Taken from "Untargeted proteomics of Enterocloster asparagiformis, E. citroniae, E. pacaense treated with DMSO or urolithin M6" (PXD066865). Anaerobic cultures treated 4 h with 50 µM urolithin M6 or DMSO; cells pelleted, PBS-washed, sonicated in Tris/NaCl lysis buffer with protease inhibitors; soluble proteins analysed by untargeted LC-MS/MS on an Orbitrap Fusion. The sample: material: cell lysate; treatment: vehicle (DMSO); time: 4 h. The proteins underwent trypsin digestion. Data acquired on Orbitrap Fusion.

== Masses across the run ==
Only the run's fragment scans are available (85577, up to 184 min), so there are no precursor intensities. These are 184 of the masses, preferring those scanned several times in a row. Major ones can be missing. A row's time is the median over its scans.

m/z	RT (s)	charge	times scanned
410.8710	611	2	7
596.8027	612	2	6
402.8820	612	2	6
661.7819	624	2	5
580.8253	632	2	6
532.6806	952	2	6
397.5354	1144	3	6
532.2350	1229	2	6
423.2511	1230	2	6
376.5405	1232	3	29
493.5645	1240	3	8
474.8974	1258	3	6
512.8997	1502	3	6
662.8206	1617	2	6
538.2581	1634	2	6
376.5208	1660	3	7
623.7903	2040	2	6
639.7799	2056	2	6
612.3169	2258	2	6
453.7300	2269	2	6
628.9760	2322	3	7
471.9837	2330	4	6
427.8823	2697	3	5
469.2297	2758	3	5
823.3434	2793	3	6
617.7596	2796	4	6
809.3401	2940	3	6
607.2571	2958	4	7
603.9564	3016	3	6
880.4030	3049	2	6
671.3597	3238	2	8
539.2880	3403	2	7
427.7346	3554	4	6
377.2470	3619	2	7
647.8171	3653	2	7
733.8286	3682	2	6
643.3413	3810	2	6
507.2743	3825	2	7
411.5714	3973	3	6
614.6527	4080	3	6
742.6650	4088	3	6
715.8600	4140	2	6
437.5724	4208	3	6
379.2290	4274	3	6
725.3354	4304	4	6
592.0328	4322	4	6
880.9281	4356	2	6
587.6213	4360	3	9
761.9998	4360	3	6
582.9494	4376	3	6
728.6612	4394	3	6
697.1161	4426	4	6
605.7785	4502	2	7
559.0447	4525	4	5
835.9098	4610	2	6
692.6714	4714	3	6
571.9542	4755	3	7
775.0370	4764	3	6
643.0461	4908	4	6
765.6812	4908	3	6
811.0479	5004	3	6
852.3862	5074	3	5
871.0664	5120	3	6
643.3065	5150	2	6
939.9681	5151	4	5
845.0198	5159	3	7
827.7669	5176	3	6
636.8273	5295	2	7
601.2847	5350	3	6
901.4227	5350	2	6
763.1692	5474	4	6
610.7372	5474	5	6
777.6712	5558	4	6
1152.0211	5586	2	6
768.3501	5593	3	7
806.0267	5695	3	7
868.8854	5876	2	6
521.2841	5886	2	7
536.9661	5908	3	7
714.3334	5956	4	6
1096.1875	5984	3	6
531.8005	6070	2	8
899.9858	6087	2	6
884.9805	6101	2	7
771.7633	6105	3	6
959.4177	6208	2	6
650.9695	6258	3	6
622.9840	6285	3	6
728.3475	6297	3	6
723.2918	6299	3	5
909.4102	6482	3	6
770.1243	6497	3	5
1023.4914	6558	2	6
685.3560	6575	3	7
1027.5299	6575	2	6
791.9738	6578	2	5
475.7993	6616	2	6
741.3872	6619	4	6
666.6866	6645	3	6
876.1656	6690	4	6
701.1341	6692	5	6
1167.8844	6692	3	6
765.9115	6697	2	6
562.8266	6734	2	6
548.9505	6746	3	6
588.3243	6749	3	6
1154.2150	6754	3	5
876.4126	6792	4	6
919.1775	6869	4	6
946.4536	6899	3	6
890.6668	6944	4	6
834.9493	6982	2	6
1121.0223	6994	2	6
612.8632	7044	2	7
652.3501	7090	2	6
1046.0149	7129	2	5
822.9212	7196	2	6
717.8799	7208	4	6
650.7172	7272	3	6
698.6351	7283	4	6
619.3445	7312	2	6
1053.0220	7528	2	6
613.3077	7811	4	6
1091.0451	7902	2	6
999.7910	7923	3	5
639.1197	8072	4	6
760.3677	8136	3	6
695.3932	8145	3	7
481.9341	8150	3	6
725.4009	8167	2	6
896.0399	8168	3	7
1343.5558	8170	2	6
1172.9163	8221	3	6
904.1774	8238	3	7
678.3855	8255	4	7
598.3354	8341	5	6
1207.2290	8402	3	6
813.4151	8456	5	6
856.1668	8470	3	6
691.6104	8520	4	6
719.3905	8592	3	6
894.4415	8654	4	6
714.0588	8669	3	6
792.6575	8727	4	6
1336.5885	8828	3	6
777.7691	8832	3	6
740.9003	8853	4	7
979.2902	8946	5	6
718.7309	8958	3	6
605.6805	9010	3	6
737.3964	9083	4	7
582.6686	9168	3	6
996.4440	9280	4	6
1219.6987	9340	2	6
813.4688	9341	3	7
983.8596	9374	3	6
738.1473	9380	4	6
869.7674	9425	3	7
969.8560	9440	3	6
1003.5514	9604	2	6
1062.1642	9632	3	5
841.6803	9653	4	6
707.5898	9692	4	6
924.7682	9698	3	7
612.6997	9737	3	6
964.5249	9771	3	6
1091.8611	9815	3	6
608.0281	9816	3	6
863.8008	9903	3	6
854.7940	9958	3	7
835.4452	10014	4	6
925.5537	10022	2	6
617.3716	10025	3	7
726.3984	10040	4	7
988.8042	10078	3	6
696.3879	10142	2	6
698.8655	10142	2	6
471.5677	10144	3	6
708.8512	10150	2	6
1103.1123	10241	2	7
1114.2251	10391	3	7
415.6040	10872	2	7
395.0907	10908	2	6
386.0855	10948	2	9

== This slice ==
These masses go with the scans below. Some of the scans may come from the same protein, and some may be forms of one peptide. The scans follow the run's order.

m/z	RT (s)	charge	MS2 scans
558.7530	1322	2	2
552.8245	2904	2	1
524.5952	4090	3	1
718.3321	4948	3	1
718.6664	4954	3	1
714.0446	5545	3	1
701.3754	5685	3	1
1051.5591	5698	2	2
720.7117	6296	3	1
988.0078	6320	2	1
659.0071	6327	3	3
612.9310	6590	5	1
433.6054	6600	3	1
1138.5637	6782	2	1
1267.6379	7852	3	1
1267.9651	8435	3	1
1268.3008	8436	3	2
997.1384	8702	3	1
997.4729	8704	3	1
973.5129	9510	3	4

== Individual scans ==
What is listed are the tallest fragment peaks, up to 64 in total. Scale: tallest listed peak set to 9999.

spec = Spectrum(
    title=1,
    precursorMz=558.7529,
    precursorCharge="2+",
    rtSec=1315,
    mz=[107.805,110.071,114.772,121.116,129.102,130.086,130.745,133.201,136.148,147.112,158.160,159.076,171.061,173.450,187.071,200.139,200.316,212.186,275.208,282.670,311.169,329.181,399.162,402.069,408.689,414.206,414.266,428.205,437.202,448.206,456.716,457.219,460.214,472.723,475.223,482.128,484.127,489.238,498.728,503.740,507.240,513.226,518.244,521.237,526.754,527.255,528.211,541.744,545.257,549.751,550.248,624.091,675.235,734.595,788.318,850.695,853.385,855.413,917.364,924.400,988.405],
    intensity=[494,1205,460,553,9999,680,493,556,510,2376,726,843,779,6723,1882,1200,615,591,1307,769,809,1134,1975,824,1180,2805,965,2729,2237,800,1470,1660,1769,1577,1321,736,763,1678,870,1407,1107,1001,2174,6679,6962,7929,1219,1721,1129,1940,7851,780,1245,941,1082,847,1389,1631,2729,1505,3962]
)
Fragment assignments: 399.162 y4, 675.235 y6, 788.318 y7, 917.364 y8, 988.405 y9, 200.139 b2, 329.181 b3, 428.205 b7++, 456.716 b8++, 521.237 b9++, 187.071 y2-H2O, 924.400 y9-CH4SO, 311.169 b3-H2O, 448.206 b8-NH3++, 526.754 parent-CH4SO++, 549.751 parent-H2O++, 110.071 imm H, 457.219 b8++ 13C, 527.255 parent-CH4SO++ 13C
First choice: KAEIM(+15.99)EHGEG
Estimated confidence: 99%

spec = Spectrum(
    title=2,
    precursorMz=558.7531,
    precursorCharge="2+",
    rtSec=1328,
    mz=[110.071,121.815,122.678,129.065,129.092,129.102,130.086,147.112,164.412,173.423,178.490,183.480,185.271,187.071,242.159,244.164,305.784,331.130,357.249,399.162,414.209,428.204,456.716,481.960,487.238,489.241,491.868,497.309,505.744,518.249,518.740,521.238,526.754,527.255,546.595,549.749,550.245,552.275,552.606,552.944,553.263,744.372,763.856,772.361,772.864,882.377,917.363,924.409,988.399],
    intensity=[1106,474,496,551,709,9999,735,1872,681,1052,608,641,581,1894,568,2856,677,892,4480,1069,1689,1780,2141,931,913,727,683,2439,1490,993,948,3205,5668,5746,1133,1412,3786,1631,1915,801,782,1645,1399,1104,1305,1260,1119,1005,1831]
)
Same precursor as scan 1 and at about the same time. Shared peaks include scan 1's b7++, b8++, b9++, y4, y8 and y9.
Fragment assignments: 399.162 y4, 917.363 y8, 988.399 y9, 428.204 b7++, 456.716 b8++, 521.238 b9++, 187.071 y2-H2O, 924.409 y9-CH4SO, 526.754 parent-CH4SO++, 549.749 parent-H2O++, 550.245 parent-NH3++, 110.071 imm H, 527.255 parent-CH4SO++ 13C
First choice: KAEIM(+15.99)EHGEG
Estimated confidence: 99%

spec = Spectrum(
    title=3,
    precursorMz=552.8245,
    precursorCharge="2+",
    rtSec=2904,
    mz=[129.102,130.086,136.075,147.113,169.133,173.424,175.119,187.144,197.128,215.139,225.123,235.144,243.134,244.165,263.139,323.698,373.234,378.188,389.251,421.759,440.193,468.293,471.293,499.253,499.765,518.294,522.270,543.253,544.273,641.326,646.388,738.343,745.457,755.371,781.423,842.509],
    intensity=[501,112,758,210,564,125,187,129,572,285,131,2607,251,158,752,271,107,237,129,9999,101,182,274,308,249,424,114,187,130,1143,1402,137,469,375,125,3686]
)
Fragment assignments: 175.119 y1, 389.251 y3, 518.294 y4, 646.388 y5, 323.698 y5++, 745.457 y6, 373.234 y6++, 842.509 y7, 421.759 y7++, 471.293 y8++, 263.139 b2, 235.144 a2, 169.133 VP-CO internal, 187.144 TI-CO internal, 197.128 VP internal, 215.139 TI internal, 136.075 imm Y
First choice: YVPVKETIR
Estimated confidence: 99%

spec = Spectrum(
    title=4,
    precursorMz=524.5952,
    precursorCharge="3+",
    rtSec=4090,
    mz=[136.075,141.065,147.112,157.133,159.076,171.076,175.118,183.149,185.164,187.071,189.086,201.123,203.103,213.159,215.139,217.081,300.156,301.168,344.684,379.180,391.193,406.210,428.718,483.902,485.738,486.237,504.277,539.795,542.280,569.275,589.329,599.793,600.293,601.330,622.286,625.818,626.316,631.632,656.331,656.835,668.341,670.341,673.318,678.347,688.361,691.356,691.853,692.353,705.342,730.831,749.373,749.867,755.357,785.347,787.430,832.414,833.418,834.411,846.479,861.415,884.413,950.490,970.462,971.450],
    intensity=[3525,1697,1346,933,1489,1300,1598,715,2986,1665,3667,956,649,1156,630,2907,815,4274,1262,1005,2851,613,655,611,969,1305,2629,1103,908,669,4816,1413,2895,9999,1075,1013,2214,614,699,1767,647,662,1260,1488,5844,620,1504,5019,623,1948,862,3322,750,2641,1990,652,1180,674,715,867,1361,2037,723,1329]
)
Fragment assignments: 175.118 y1, 391.193 y3, 504.277 y4, 601.330 y5, 301.168 y5++, 688.361 y6, 344.684 y6++, 787.430 y7, 950.490 y8, 539.795 y9++, 678.347 y11++, 217.081 b2, 622.286 b5, 785.347 b6, 884.413 b7, 971.450 b8, 189.086 a2, 201.123 LS internal, 406.210 YNK internal, 136.075 imm Y
First choice: SEYNKYVSPLSER
Estimated confidence: 99%

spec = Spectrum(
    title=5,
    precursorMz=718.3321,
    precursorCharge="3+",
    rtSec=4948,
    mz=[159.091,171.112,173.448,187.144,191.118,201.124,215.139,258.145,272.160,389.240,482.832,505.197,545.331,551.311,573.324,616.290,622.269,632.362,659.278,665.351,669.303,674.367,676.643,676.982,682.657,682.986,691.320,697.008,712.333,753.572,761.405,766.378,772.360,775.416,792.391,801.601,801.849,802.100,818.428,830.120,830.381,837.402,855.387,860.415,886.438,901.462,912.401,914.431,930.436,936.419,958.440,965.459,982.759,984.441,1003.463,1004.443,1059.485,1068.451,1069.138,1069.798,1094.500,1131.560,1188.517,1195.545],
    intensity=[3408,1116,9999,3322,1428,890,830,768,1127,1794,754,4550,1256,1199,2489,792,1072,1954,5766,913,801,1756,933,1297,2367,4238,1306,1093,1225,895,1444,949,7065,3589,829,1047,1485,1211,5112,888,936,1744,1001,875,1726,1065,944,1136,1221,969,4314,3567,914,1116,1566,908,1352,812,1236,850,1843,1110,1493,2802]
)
Fragment assignments: 389.240 y3, 545.331 y5, 632.362 y6, 761.405 y7, 818.428 y8, 965.459 y9, 1094.500 y10, 1195.545 y11, 691.320 y12++, 659.278 b6, 772.360 b7, 958.440 b8, 1059.485 b9, 1188.517 b10, 258.145 y2-H2O, 901.462 y9-CH4SO, 1131.560 y11-CH4SO, 712.333 parent-H2O+++, 159.091 imm W
First choice: SREGNDLWTEM(+15.99)GESGVLEK
Estimated confidence: 99%

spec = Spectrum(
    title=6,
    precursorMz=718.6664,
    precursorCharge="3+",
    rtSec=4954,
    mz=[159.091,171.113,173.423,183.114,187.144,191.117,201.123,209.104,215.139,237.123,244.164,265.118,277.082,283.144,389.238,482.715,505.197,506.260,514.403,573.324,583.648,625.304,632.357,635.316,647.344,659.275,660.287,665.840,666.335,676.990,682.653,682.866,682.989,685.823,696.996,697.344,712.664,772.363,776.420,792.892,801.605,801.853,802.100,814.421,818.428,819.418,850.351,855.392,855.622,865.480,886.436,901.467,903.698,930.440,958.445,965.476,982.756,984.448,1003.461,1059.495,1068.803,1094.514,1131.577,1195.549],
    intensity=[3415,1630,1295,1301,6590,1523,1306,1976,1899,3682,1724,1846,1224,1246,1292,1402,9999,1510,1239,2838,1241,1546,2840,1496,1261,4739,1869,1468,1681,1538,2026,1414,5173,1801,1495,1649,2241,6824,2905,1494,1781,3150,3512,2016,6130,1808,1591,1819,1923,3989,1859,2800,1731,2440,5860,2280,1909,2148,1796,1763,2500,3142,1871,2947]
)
Fragment assignments: 389.238 y3, 632.357 y6, 818.428 y8, 965.476 y9, 1094.514 y10, 1195.549 y11, 659.275 b6, 772.363 b7, 958.445 b8, 1059.495 b9, 901.467 y9-CH4SO, 712.664 parent-NH3+++, 159.091 imm W
First choice: SREGNDLWTEM(+15.99)GESGVLEK with an M+1 precursor
Estimated confidence: 90%

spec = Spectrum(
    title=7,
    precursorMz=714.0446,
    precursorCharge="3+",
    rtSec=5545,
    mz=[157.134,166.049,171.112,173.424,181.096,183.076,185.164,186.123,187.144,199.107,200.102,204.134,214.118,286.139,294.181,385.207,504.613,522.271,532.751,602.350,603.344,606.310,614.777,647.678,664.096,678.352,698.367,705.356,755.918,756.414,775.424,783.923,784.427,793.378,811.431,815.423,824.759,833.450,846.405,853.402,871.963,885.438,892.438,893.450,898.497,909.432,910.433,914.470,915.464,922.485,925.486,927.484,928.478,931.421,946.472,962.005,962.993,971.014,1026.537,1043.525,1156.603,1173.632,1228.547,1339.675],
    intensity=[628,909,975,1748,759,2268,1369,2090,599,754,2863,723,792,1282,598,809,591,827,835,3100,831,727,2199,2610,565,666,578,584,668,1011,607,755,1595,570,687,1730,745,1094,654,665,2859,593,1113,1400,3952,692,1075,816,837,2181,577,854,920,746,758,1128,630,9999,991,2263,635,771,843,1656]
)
Fragment assignments: 204.134 y2, 602.350 y6, 898.497 y9, 1173.632 y11, 815.423 y15++, 871.963 y16++, 922.485 y17++, 971.014 y18++, 647.678 y18+++, 200.102 b2, 1339.675 b12, 186.123 y2-H2O, 1156.603 y11-NH3, 962.005 y18-H2O++, 1026.537 y19-NH3++, 183.076 b2-NH3, 171.112 PT-CO internal, 181.096 PT-H2O internal, 199.107 PT internal
First choice: AQPTLAFTHFQPAQPTTVGK
Estimated confidence: 90%

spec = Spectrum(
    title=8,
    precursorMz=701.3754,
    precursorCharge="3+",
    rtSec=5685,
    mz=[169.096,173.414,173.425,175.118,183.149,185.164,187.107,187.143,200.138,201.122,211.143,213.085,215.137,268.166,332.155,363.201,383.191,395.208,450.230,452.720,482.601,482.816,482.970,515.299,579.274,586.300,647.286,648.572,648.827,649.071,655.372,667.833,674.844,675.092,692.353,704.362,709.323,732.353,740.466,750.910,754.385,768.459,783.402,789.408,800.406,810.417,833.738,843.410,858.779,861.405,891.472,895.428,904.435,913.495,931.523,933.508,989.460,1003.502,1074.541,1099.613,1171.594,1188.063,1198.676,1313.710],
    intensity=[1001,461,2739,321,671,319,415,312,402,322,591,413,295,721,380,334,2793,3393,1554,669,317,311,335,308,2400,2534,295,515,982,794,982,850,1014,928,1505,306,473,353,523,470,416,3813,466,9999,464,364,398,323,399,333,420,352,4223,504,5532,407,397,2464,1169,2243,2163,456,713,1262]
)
Fragment assignments: 175.118 y1, 363.201 y3, 450.230 y4, 579.274 y5, 692.353 y6, 789.408 y7, 395.208 y7++, 904.435 y8, 452.720 y8++, 1003.502 y9, 1074.541 y10, 1171.594 y11, 586.300 y11++, 667.833 y12++, 655.372 b6, 768.459 b7, 931.523 b8, 1099.613 b10, 1198.676 b11, 1313.710 b12, 740.466 a7, 169.096 PA internal, 183.149 PL-CO internal, 211.143 PL internal, 213.085 DP internal, 268.166 PAV internal, 383.191 PAVD internal
First choice: KIVEQGIYPAVDPLESTSR
Estimated confidence: 99%

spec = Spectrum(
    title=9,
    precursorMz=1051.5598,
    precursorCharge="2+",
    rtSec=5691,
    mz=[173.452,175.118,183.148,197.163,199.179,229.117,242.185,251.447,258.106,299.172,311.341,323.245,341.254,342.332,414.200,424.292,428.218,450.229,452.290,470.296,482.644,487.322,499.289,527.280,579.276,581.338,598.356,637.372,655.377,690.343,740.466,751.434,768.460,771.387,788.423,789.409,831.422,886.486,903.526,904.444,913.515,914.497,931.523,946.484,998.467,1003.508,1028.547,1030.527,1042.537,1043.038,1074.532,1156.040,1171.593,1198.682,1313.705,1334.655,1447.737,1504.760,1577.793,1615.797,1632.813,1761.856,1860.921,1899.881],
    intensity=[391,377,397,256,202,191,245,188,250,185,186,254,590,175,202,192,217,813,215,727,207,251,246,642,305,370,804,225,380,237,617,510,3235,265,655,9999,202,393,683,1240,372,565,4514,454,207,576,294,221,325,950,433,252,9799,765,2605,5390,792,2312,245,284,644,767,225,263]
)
The same neutral mass as scan 8, in a different charge state and at about the same time. The peaks in common include scan 8's y1, y4, y5, y7, y8, y9, y10 and y11.
Fragment assignments: 175.118 y1, 450.229 y4, 579.276 y5, 789.409 y7, 904.444 y8, 1003.508 y9, 1074.532 y10, 1171.593 y11, 1334.655 y12, 1447.737 y13, 1504.760 y14, 1632.813 y15, 1761.856 y16, 1860.921 y17, 242.185 b2, 341.254 b3, 470.296 b4, 598.356 b5, 655.377 b6, 768.460 b7, 931.523 b8, 1198.682 b11, 1313.705 b12, 771.387 y7-H2O, 1615.797 y15-NH3, 323.245 b3-H2O, 452.290 b4-H2O, 637.372 b6-H2O, 751.434 b7-NH3, 913.515 b8-H2O, 914.497 b8-NH3, 740.466 a7, 903.526 a8, 1043.038 parent-NH3++, 229.117 VE internal, 258.106 EQ internal, 299.172 QGI internal, 414.200 VEQG internal
First choice: KIVEQGIYPAVDPLESTSR
Estimated confidence: 99%

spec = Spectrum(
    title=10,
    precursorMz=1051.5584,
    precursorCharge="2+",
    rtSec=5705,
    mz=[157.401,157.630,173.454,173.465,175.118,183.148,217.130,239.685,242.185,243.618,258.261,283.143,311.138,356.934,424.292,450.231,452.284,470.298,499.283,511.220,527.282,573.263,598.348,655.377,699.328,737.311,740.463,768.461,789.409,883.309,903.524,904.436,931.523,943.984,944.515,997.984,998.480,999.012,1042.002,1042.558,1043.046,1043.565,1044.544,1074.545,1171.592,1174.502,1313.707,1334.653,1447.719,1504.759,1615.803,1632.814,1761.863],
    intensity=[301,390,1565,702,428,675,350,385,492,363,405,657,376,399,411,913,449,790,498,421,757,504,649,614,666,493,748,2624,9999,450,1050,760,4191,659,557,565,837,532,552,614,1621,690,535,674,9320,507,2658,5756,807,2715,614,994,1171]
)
The same neutral mass as scan 8, in a different charge state and at about the same time. The peaks in common include scan 8's b8, b12, y1, y4, y7, y8, y10 and y11.
Fragment assignments: 175.118 y1, 450.231 y4, 789.409 y7, 904.436 y8, 1074.545 y10, 1171.592 y11, 1334.653 y12, 1504.759 y14, 1632.814 y15, 1761.863 y16, 242.185 b2, 470.298 b4, 598.348 b5, 655.377 b6, 768.461 b7, 931.523 b8, 1313.707 b12, 1615.803 y15-NH3, 452.284 b4-H2O, 740.463 a7, 903.524 a8, 1042.558 parent-H2O++, 1043.046 parent-NH3++
First choice: KIVEQGIYPAVDPLESTSR
Estimated confidence: 99%

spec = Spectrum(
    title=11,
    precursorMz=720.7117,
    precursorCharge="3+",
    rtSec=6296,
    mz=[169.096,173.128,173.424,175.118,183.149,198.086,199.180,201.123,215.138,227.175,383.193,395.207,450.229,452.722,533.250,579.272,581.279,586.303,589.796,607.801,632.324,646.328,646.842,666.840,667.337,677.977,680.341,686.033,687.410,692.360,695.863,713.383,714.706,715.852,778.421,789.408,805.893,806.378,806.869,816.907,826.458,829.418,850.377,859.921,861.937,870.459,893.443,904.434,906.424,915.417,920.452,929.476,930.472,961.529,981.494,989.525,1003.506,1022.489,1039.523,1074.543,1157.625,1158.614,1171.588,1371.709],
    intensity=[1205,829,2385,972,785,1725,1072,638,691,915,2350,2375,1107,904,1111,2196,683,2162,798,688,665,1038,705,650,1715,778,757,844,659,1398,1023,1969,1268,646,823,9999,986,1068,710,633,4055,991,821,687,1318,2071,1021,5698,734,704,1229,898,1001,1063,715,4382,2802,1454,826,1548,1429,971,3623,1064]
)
Against scan 9, the neutral mass is about 58.01 Da heavier. The peaks in common include scan 9's y1, y4, y5, y7, y8, y9, y10 and y11. Shifted by that mass: scan 9's b6 to 713.383, b7 to 826.458, b8 to 989.525, b12 to 1371.709.
Fragment assignments: 175.118 y1, 450.229 y4, 579.272 y5, 692.360 y6, 789.408 y7, 395.207 y7++, 904.434 y8, 452.722 y8++, 1003.506 y9, 1074.543 y10, 1171.588 y11, 586.303 y11++, 816.907 y15++, 713.383 b6, 826.458 b7, 989.525 b8, 1157.625 b10, 1371.709 b12, 715.852 y13-NH3++, 961.529 a8, 714.706 parent-H2O+++, 169.096 PA internal, 383.193 PAVD internal
First choice: K(+58.01)IVEQGIYPAVDPLESTSR
Estimated confidence: 70%
Alternative assignments: something else, probability 30%

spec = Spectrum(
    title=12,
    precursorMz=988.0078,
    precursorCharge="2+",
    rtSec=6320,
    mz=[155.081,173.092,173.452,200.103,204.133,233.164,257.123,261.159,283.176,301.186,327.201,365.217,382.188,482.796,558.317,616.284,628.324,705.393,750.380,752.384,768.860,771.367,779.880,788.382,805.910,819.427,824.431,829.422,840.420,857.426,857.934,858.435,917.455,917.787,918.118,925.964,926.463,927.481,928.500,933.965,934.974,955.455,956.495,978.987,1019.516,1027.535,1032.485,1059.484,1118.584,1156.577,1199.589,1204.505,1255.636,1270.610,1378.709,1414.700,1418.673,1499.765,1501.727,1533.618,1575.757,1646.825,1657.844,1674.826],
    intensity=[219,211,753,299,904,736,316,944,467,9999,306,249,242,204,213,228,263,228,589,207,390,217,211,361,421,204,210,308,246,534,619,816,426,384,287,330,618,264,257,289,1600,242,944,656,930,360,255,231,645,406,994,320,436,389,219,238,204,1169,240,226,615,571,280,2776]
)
Fragment assignments: 204.133 y2, 301.186 y3, 558.317 y6, 705.393 y7, 819.427 y8, 1019.516 y10, 1118.584 y11, 1255.636 y12, 628.324 y12++, 1499.765 y14, 750.380 y14++, 857.934 y16++, 261.159 b2, 857.426 b7, 956.495 b8, 1027.535 b9, 1156.577 b10, 1270.610 b11, 1575.757 b14, 788.382 b14++, 1674.826 b15, 283.176 y3-H2O, 805.910 y15-NH3++, 1501.727 b13-NH3, 779.880 b14-NH3++, 233.164 a2, 928.500 a8, 1646.825 a15, 978.987 parent-H2O++, 155.081 PG internal, 382.188 PFH internal, 858.435 y16++ 13C
First choice: FLSQPFHVAENFTGVPGK
Estimated confidence: 99%

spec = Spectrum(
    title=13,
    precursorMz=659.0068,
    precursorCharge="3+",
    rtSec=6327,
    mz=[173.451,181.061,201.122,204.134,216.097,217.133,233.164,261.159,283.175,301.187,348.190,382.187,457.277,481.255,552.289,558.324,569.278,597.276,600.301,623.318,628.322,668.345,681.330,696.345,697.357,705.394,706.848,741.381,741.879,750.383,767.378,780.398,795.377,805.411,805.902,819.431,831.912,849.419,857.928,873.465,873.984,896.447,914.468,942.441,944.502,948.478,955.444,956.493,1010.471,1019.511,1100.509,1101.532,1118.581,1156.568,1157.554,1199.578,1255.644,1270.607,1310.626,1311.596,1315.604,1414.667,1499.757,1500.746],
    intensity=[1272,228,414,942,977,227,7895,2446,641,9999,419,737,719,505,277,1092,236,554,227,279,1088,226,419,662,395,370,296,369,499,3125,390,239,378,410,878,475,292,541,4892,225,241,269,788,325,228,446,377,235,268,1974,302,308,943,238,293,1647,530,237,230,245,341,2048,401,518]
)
The same neutral mass as scan 12, at another charge and at about the same time. Recurring here: that scan's y8, y10, y11, y12, y12++, y14, y14++ and y16++.
Fragment assignments: 204.134 y2, 301.187 y3, 457.277 y5, 558.324 y6, 705.394 y7, 819.431 y8, 948.478 y9, 1019.511 y10, 1118.581 y11, 1255.644 y12, 628.322 y12++, 1499.757 y14, 750.383 y14++, 857.928 y16++, 914.468 y17++, 261.159 b2, 348.190 b3, 956.493 b8, 1156.568 b10, 1270.607 b11, 283.175 y3-H2O, 741.381 y14-H2O++, 741.879 y14-NH3++, 805.411 y15-H2O++, 805.902 y15-NH3++, 849.419 y16-NH3++, 233.164 a2, 201.122 LS internal, 216.097 SQ internal, 382.187 PFH internal, 481.255 PFHV internal, 552.289 PFHVA internal, 681.330 PFHVAE internal
First choice: FLSQPFHVAENFTGVPGK
Estimated confidence: 99%

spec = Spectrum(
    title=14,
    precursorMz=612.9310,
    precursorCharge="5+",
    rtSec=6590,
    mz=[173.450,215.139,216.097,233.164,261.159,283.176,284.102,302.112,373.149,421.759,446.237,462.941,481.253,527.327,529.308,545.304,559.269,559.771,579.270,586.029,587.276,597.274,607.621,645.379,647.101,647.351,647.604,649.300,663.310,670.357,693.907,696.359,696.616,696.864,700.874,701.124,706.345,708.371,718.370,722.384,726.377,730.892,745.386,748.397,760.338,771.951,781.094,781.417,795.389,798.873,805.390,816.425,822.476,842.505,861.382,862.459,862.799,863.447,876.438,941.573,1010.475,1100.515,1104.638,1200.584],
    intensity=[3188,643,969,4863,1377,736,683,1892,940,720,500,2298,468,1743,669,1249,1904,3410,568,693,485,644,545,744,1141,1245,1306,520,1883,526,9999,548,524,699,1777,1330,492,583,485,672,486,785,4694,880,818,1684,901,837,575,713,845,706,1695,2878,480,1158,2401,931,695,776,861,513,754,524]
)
Fragment assignments: 842.505 y7, 421.759 y7++, 941.573 y8, 1104.638 y9, 645.379 y11++, 693.907 y12++, 462.941 y12+++, 771.951 y14++, 822.476 y15++, 781.094 y21+++, 862.459 y23+++, 261.159 b2, 233.164 a2, 283.176 PGK internal, 446.237 PGKY internal, 481.253 PFHV internal, 545.304 PGKYV internal, 862.799 y23+++ 13C
First choice: FLSQPFHVAENFTGVPGKYVPVKETIR
Estimated confidence: 90%

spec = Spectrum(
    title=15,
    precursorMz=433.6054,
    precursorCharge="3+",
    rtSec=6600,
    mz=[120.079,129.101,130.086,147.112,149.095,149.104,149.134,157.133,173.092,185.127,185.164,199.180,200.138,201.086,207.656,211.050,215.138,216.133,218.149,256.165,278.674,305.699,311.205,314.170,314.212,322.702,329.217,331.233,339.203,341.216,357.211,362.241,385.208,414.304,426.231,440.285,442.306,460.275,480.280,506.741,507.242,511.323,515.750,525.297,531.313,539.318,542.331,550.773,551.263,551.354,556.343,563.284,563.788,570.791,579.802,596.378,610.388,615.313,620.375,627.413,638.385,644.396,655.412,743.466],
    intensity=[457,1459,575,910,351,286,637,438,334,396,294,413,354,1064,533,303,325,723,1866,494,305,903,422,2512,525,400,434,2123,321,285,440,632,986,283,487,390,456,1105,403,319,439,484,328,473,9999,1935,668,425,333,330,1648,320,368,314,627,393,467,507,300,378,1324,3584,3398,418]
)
Fragment assignments: 147.112 y1, 218.149 y2, 331.233 y3, 460.275 y4, 531.313 y5, 644.396 y6, 322.702 y6++, 743.466 y7, 216.133 b2, 329.217 b3, 442.306 b4, 556.343 b5, 278.674 b5++, 655.412 b6, 129.101 y1-H2O, 130.086 y1-NH3, 200.138 y2-H2O, 311.205 b3-H2O, 539.318 b5-NH3, 638.385 b6-NH3, 414.304 a4, 627.413 a6, 157.133 IA-CO internal, 173.092 AE-CO internal, 185.127 IA internal, 201.086 AE internal, 314.170 IAE internal, 341.216 LIN internal, 385.208 AELA internal, 440.285 LINV internal
First choice: SKLINVIAELAK
Estimated confidence: 99%

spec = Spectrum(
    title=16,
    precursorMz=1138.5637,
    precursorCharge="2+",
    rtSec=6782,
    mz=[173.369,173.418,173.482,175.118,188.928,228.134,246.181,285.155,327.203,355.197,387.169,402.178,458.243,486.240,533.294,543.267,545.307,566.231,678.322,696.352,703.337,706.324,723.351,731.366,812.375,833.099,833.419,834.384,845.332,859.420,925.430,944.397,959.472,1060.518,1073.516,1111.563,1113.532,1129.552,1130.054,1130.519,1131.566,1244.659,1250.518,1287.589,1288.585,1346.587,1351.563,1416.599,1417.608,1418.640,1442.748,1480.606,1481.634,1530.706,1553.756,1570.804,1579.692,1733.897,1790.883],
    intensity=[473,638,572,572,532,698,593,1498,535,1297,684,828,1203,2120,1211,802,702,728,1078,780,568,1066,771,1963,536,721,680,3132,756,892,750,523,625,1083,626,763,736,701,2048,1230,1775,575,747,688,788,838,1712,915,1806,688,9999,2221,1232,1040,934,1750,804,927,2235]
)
Fragment assignments: 175.118 y1, 545.307 y4, 731.366 y6, 959.472 y8, 1060.518 y9, 1131.566 y10, 1244.659 y11, 1442.748 y13, 1570.804 y14, 1733.897 y15, 1790.883 y16, 387.169 b4, 486.240 b5, 543.267 b6, 706.324 b7, 834.384 b8, 1113.532 y10-H2O, 1553.756 y14-NH3, 458.243 a5, 1129.552 parent-H2O++, 1130.054 parent-NH3++, 228.134 AVG internal, 355.197 PSAV internal
First choice: MPSAVGYQPTLATEVGELQER
Estimated confidence: 99%

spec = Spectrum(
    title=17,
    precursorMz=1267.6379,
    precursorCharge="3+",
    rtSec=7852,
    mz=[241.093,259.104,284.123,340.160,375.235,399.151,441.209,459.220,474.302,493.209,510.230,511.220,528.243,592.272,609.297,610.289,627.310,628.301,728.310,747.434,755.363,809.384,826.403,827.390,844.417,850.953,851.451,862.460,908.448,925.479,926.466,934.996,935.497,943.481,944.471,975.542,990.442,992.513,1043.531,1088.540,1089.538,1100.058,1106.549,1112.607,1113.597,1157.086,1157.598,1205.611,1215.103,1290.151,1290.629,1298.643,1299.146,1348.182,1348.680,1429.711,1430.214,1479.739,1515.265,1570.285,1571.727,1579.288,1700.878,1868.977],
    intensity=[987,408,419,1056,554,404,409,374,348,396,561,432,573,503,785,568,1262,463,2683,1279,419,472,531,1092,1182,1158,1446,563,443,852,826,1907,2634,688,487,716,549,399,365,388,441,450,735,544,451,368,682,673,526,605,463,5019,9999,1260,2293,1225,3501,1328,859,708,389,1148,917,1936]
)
Fragment assignments: 375.235 y3, 474.302 y4, 747.434 y7, 862.460 y8, 975.542 y9, 1112.607 y10, 1700.878 y16, 850.953 y16++, 1868.977 y18, 934.996 y18++, 992.513 y19++, 1157.086 y22++, 1298.643 y25++, 1348.182 y26++, 1429.711 y27++, 259.104 b3, 459.220 b5, 844.417 b9, 943.481 b10, 1106.549 b11, 1205.611 b12, 1570.285 y30-NH3++, 241.093 b3-H2O, 340.160 b4-H2O, 441.209 b5-H2O, 528.243 b6-H2O, 627.310 b7-H2O, 628.301 b7-NH3, 755.363 b8-H2O, 826.403 b9-H2O, 827.390 b9-NH3, 925.479 b10-H2O, 926.466 b10-NH3, 1088.540 b11-H2O, 284.123 PAD internal, 399.151 PADD internal, 851.451 y16++ 13C, 935.497 y18++ 13C, 1089.538 b11-H2O 13C, 1299.146 y25++ 13C, 1348.680 y26++ 13C, 1430.214 y27++ 13C
First choice: NGSVTSVQAVYVPADDLTDPAPATTFAHLDATTVLSR
Estimated confidence: 90%

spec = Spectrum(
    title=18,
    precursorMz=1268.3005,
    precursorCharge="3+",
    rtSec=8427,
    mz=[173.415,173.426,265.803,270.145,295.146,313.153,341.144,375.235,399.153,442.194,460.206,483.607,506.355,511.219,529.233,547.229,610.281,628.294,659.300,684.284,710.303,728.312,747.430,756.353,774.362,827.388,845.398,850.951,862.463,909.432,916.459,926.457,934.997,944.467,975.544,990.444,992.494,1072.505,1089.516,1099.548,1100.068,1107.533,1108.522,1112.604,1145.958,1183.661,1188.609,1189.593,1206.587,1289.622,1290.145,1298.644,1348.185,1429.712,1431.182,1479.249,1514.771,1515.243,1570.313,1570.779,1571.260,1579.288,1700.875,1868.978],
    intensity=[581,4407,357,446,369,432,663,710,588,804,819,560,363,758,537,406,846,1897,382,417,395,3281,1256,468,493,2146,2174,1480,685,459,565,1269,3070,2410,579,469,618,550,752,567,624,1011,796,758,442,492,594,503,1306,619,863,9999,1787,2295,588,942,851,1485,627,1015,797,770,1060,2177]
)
Fragment assignments: 375.235 y3, 747.430 y7, 862.463 y8, 975.544 y9, 1112.604 y10, 1700.875 y16, 850.951 y16++, 1868.978 y18, 934.997 y18++, 1298.644 y25++, 1348.185 y26++, 1429.712 y27++, 1479.249 y28++, 1514.771 y29++, 460.206 b5, 547.229 b6, 774.362 b8, 845.398 b9, 944.467 b10, 1107.533 b11, 1206.587 b12, 1290.145 y25-NH3++, 341.144 b4-H2O, 442.194 b5-H2O, 628.294 b7-H2O, 756.353 b8-H2O, 827.388 b9-H2O, 926.457 b10-H2O, 1089.516 b11-H2O, 270.145 PAT internal, 399.153 PADD internal
First choice: N(+0.98)GSVTSVQAVYVPADDLTDPAPATTFAHLDATTVLSR with an M+1 precursor
Estimated confidence: 90%

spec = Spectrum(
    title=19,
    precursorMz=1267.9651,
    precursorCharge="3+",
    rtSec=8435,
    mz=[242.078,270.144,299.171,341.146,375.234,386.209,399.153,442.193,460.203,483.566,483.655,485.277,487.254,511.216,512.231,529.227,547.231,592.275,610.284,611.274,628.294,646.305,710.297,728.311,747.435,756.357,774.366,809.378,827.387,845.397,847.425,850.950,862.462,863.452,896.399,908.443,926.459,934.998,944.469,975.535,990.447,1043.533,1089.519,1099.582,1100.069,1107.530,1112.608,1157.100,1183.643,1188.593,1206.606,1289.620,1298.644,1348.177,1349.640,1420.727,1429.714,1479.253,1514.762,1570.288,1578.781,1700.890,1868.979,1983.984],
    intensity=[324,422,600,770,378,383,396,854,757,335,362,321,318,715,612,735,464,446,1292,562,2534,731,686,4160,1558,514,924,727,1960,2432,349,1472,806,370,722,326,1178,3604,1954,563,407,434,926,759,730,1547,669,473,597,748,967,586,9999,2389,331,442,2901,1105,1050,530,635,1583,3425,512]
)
Against scan 17, the neutral mass is about 0.98 Da heavier. Recurring here: that scan's y16, y16++, y18, y18++, y22++, y25++, y26++ and y27++. Moved by the same mass: scan 17's b5 to 460.203, b9 to 845.397, b10 to 944.469, b11 to 1107.530, b12 to 1206.606.
Fragment assignments: 375.234 y3, 747.435 y7, 862.462 y8, 975.535 y9, 1112.608 y10, 1183.643 y11, 1700.890 y16, 850.950 y16++, 1868.979 y18, 934.998 y18++, 1983.984 y19, 1099.582 y21++, 1157.100 y22++, 1298.644 y25++, 1348.177 y26++, 1429.714 y27++, 1479.253 y28++, 1514.762 y29++, 1578.781 y30++, 460.203 b5, 547.231 b6, 646.305 b7, 774.366 b8, 845.397 b9, 944.469 b10, 1107.530 b11, 1206.606 b12, 1289.620 y25-H2O++, 1420.727 y27-H2O++, 1570.288 y30-NH3++, 242.078 b3-H2O, 341.146 b4-H2O, 442.193 b5-H2O, 529.227 b6-H2O, 628.294 b7-H2O, 756.357 b8-H2O, 827.387 b9-H2O, 926.459 b10-H2O, 1089.519 b11-H2O, 1188.593 b12-H2O, 270.144 PAT internal, 299.171 VQA internal, 399.153 PADD internal, 512.231 PADDL internal
First choice: N(+0.98)GSVTSVQAVYVPADDLTDPAPATTFAHLDATTVLSR
Estimated confidence: 99%

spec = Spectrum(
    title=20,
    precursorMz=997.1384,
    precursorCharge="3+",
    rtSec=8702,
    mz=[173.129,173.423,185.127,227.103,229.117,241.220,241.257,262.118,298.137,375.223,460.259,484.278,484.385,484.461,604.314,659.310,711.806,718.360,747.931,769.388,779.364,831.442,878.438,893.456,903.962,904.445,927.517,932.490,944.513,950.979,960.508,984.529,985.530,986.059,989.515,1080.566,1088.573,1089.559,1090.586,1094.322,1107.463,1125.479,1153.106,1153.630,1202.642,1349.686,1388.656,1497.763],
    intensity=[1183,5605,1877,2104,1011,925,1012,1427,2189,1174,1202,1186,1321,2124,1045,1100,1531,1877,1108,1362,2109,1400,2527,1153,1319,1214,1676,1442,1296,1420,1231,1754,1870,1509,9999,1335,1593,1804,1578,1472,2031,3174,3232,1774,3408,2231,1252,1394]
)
Fragment assignments: 375.223 y3, 718.360 y6, 831.442 y7, 932.490 y8, 989.515 y9, 1088.573 y10, 1202.642 y11, 1349.686 y12, 185.127 b2, 484.278 b5, 1125.479 b10, 1107.463 b10-H2O, 298.137 PEA internal
First choice: AIIEGEM(+15.99)DSYPEAAFFNVGTIDEVVEK
Estimated confidence: 90%

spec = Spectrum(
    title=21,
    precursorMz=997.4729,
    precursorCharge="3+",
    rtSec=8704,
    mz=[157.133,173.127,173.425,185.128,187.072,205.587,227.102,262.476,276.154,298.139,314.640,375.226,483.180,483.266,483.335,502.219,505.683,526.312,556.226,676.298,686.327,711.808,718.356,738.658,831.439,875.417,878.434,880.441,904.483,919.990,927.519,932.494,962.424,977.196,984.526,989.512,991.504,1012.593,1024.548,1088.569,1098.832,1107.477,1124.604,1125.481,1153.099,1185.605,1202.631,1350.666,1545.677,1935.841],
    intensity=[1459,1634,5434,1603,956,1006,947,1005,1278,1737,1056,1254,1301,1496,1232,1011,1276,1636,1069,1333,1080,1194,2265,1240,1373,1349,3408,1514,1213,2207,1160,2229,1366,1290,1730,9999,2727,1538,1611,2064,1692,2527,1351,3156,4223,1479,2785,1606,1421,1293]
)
Fragment assignments: 276.154 y2, 375.226 y3, 718.356 y6, 831.439 y7, 932.494 y8, 989.512 y9, 1088.569 y10, 1202.631 y11, 185.128 b2, 962.424 b9, 1125.481 b10, 1185.605 y11-NH3, 1107.477 b10-H2O, 157.133 a2, 298.139 PEA internal
First choice: AIIEGEM(+15.99)DSYPEAAFFNVGTIDEVVEK with an M+1 precursor
Estimated confidence: 90%

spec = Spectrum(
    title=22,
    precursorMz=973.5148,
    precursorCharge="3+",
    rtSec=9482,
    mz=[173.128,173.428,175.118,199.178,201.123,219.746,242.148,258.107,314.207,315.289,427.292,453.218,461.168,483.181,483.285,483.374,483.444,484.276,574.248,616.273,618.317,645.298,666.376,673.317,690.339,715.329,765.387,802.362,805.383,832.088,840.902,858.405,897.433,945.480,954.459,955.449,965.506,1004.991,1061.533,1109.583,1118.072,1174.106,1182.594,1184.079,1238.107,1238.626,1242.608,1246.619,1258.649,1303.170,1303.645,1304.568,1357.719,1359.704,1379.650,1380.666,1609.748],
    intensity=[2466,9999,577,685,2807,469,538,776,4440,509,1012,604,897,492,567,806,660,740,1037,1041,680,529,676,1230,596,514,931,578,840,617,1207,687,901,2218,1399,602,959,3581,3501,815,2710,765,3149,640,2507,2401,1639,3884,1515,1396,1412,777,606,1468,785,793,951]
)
Fragment assignments: 175.118 y1, 618.317 y6, 765.387 y7, 965.506 y9, 1242.608 y12, 1379.650 y13, 690.339 y13++, 1609.748 y15, 805.383 y15++, 840.902 y16++, 897.433 y17++, 954.459 y18++, 1004.991 y19++, 1061.533 y20++, 1118.072 y21++, 1182.594 y22++, 1246.619 y23++, 1303.170 y24++, 1359.704 y25++, 201.123 b2, 314.207 b3, 427.292 b4, 1238.107 y23-NH3++, 666.376 b6-H2O, 173.128 a2, 242.148 IQ internal, 258.107 QE internal, 484.276 LIQE internal
First choice: TVLIQELITNIATEHGGYSIFTGVGER
Estimated confidence: 99%

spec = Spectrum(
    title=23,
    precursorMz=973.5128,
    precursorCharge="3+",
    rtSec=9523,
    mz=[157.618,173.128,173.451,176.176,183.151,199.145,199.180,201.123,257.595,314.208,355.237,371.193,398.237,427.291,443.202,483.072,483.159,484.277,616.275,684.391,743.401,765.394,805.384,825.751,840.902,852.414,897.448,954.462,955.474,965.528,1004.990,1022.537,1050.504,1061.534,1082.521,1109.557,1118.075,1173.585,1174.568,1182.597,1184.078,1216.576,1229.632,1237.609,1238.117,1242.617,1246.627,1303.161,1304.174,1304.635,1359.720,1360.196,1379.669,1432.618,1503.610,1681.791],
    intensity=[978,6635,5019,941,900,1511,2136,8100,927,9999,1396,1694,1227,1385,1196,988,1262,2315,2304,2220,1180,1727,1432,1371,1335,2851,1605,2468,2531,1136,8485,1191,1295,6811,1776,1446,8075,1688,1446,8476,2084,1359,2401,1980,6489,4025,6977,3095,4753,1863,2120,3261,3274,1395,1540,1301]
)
Same precursor as scan 22. Shared peaks include scan 22's y18++, y19++, y20++, y21++, y22++, y23++, y24++ and y25++.
Fragment assignments: 765.394 y7, 1242.617 y12, 1379.669 y13, 805.384 y15++, 840.902 y16++, 897.448 y17++, 954.462 y18++, 1004.990 y19++, 1061.534 y20++, 1118.075 y21++, 1182.597 y22++, 1246.627 y23++, 1303.161 y24++, 1359.720 y25++, 201.123 b2, 314.208 b3, 427.291 b4, 684.391 b6, 1109.557 y21-NH3++, 1173.585 y22-H2O++, 1237.609 y23-H2O++, 1238.117 y23-NH3++, 173.128 a2, 355.237 LIQ internal, 371.193 IQE internal, 484.277 LIQE internal
First choice: TVLIQELITNIATEHGGYSIFTGVGER
Estimated confidence: 98%

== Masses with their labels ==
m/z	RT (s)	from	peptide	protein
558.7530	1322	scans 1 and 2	KAEIM(+15.99)EHGEG	a variant or close relative of atpD
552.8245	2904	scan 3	YVPVKETIR	atpD
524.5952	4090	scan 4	SEYNKYVSPLSER	purB
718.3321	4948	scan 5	SREGNDLWTEM(+15.99)GESGVLEK	atpD
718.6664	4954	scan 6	SREGNDLWTEM(+15.99)GESGVLEK with an M+1 precursor	atpD
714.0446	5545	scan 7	AQPTLAFTHFQPAQPTTVGK	purB
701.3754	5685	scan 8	KIVEQGIYPAVDPLESTSR	atpD
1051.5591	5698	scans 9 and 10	KIVEQGIYPAVDPLESTSR	atpD
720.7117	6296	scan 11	K(+58.01)IVEQGIYPAVDPLESTSR (uncertain)	atpD, if the peptide is right
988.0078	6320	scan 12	FLSQPFHVAENFTGVPGK	atpD
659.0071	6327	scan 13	FLSQPFHVAENFTGVPGK	atpD
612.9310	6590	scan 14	FLSQPFHVAENFTGVPGKYVPVKETIR	atpD
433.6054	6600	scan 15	SKLINVIAELAK	purB
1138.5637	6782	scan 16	MPSAVGYQPTLATEVGELQER	atpD
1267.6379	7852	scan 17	NGSVTSVQAVYVPADDLTDPAPATTFAHLDATTVLSR	atpD
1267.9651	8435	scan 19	N(+0.98)GSVTSVQAVYVPADDLTDPAPATTFAHLDATTVLSR	atpD
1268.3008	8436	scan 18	N(+0.98)GSVTSVQAVYVPADDLTDPAPATTFAHLDATTVLSR with an M+1 precursor	atpD
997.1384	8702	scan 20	AIIEGEM(+15.99)DSYPEAAFFNVGTIDEVVEK	atpD
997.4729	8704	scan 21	AIIEGEM(+15.99)DSYPEAAFFNVGTIDEVVEK with an M+1 precursor	atpD
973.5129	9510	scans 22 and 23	TVLIQELITNIATEHGGYSIFTGVGER	atpD

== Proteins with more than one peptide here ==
- Scans 1, 2, 3, 5, 6, 8, 9, 10, 12, 13, 14, 16, 17, 18, 19, 20, 21, 22 and 23: 10 peptides of ATP synthase subunit beta (atpD, A0ABV1DE78, Enterocloster hominis) or of its close relatives. Scan 11 may belong here too.
- Scans 4, 7 and 15: 3 peptides of Adenylosuccinate lyase (purB, C0D112, [Clostridium] asparagiforme). These scans cover residues 2-14, 127-138 and 145-164 of its 478 residues.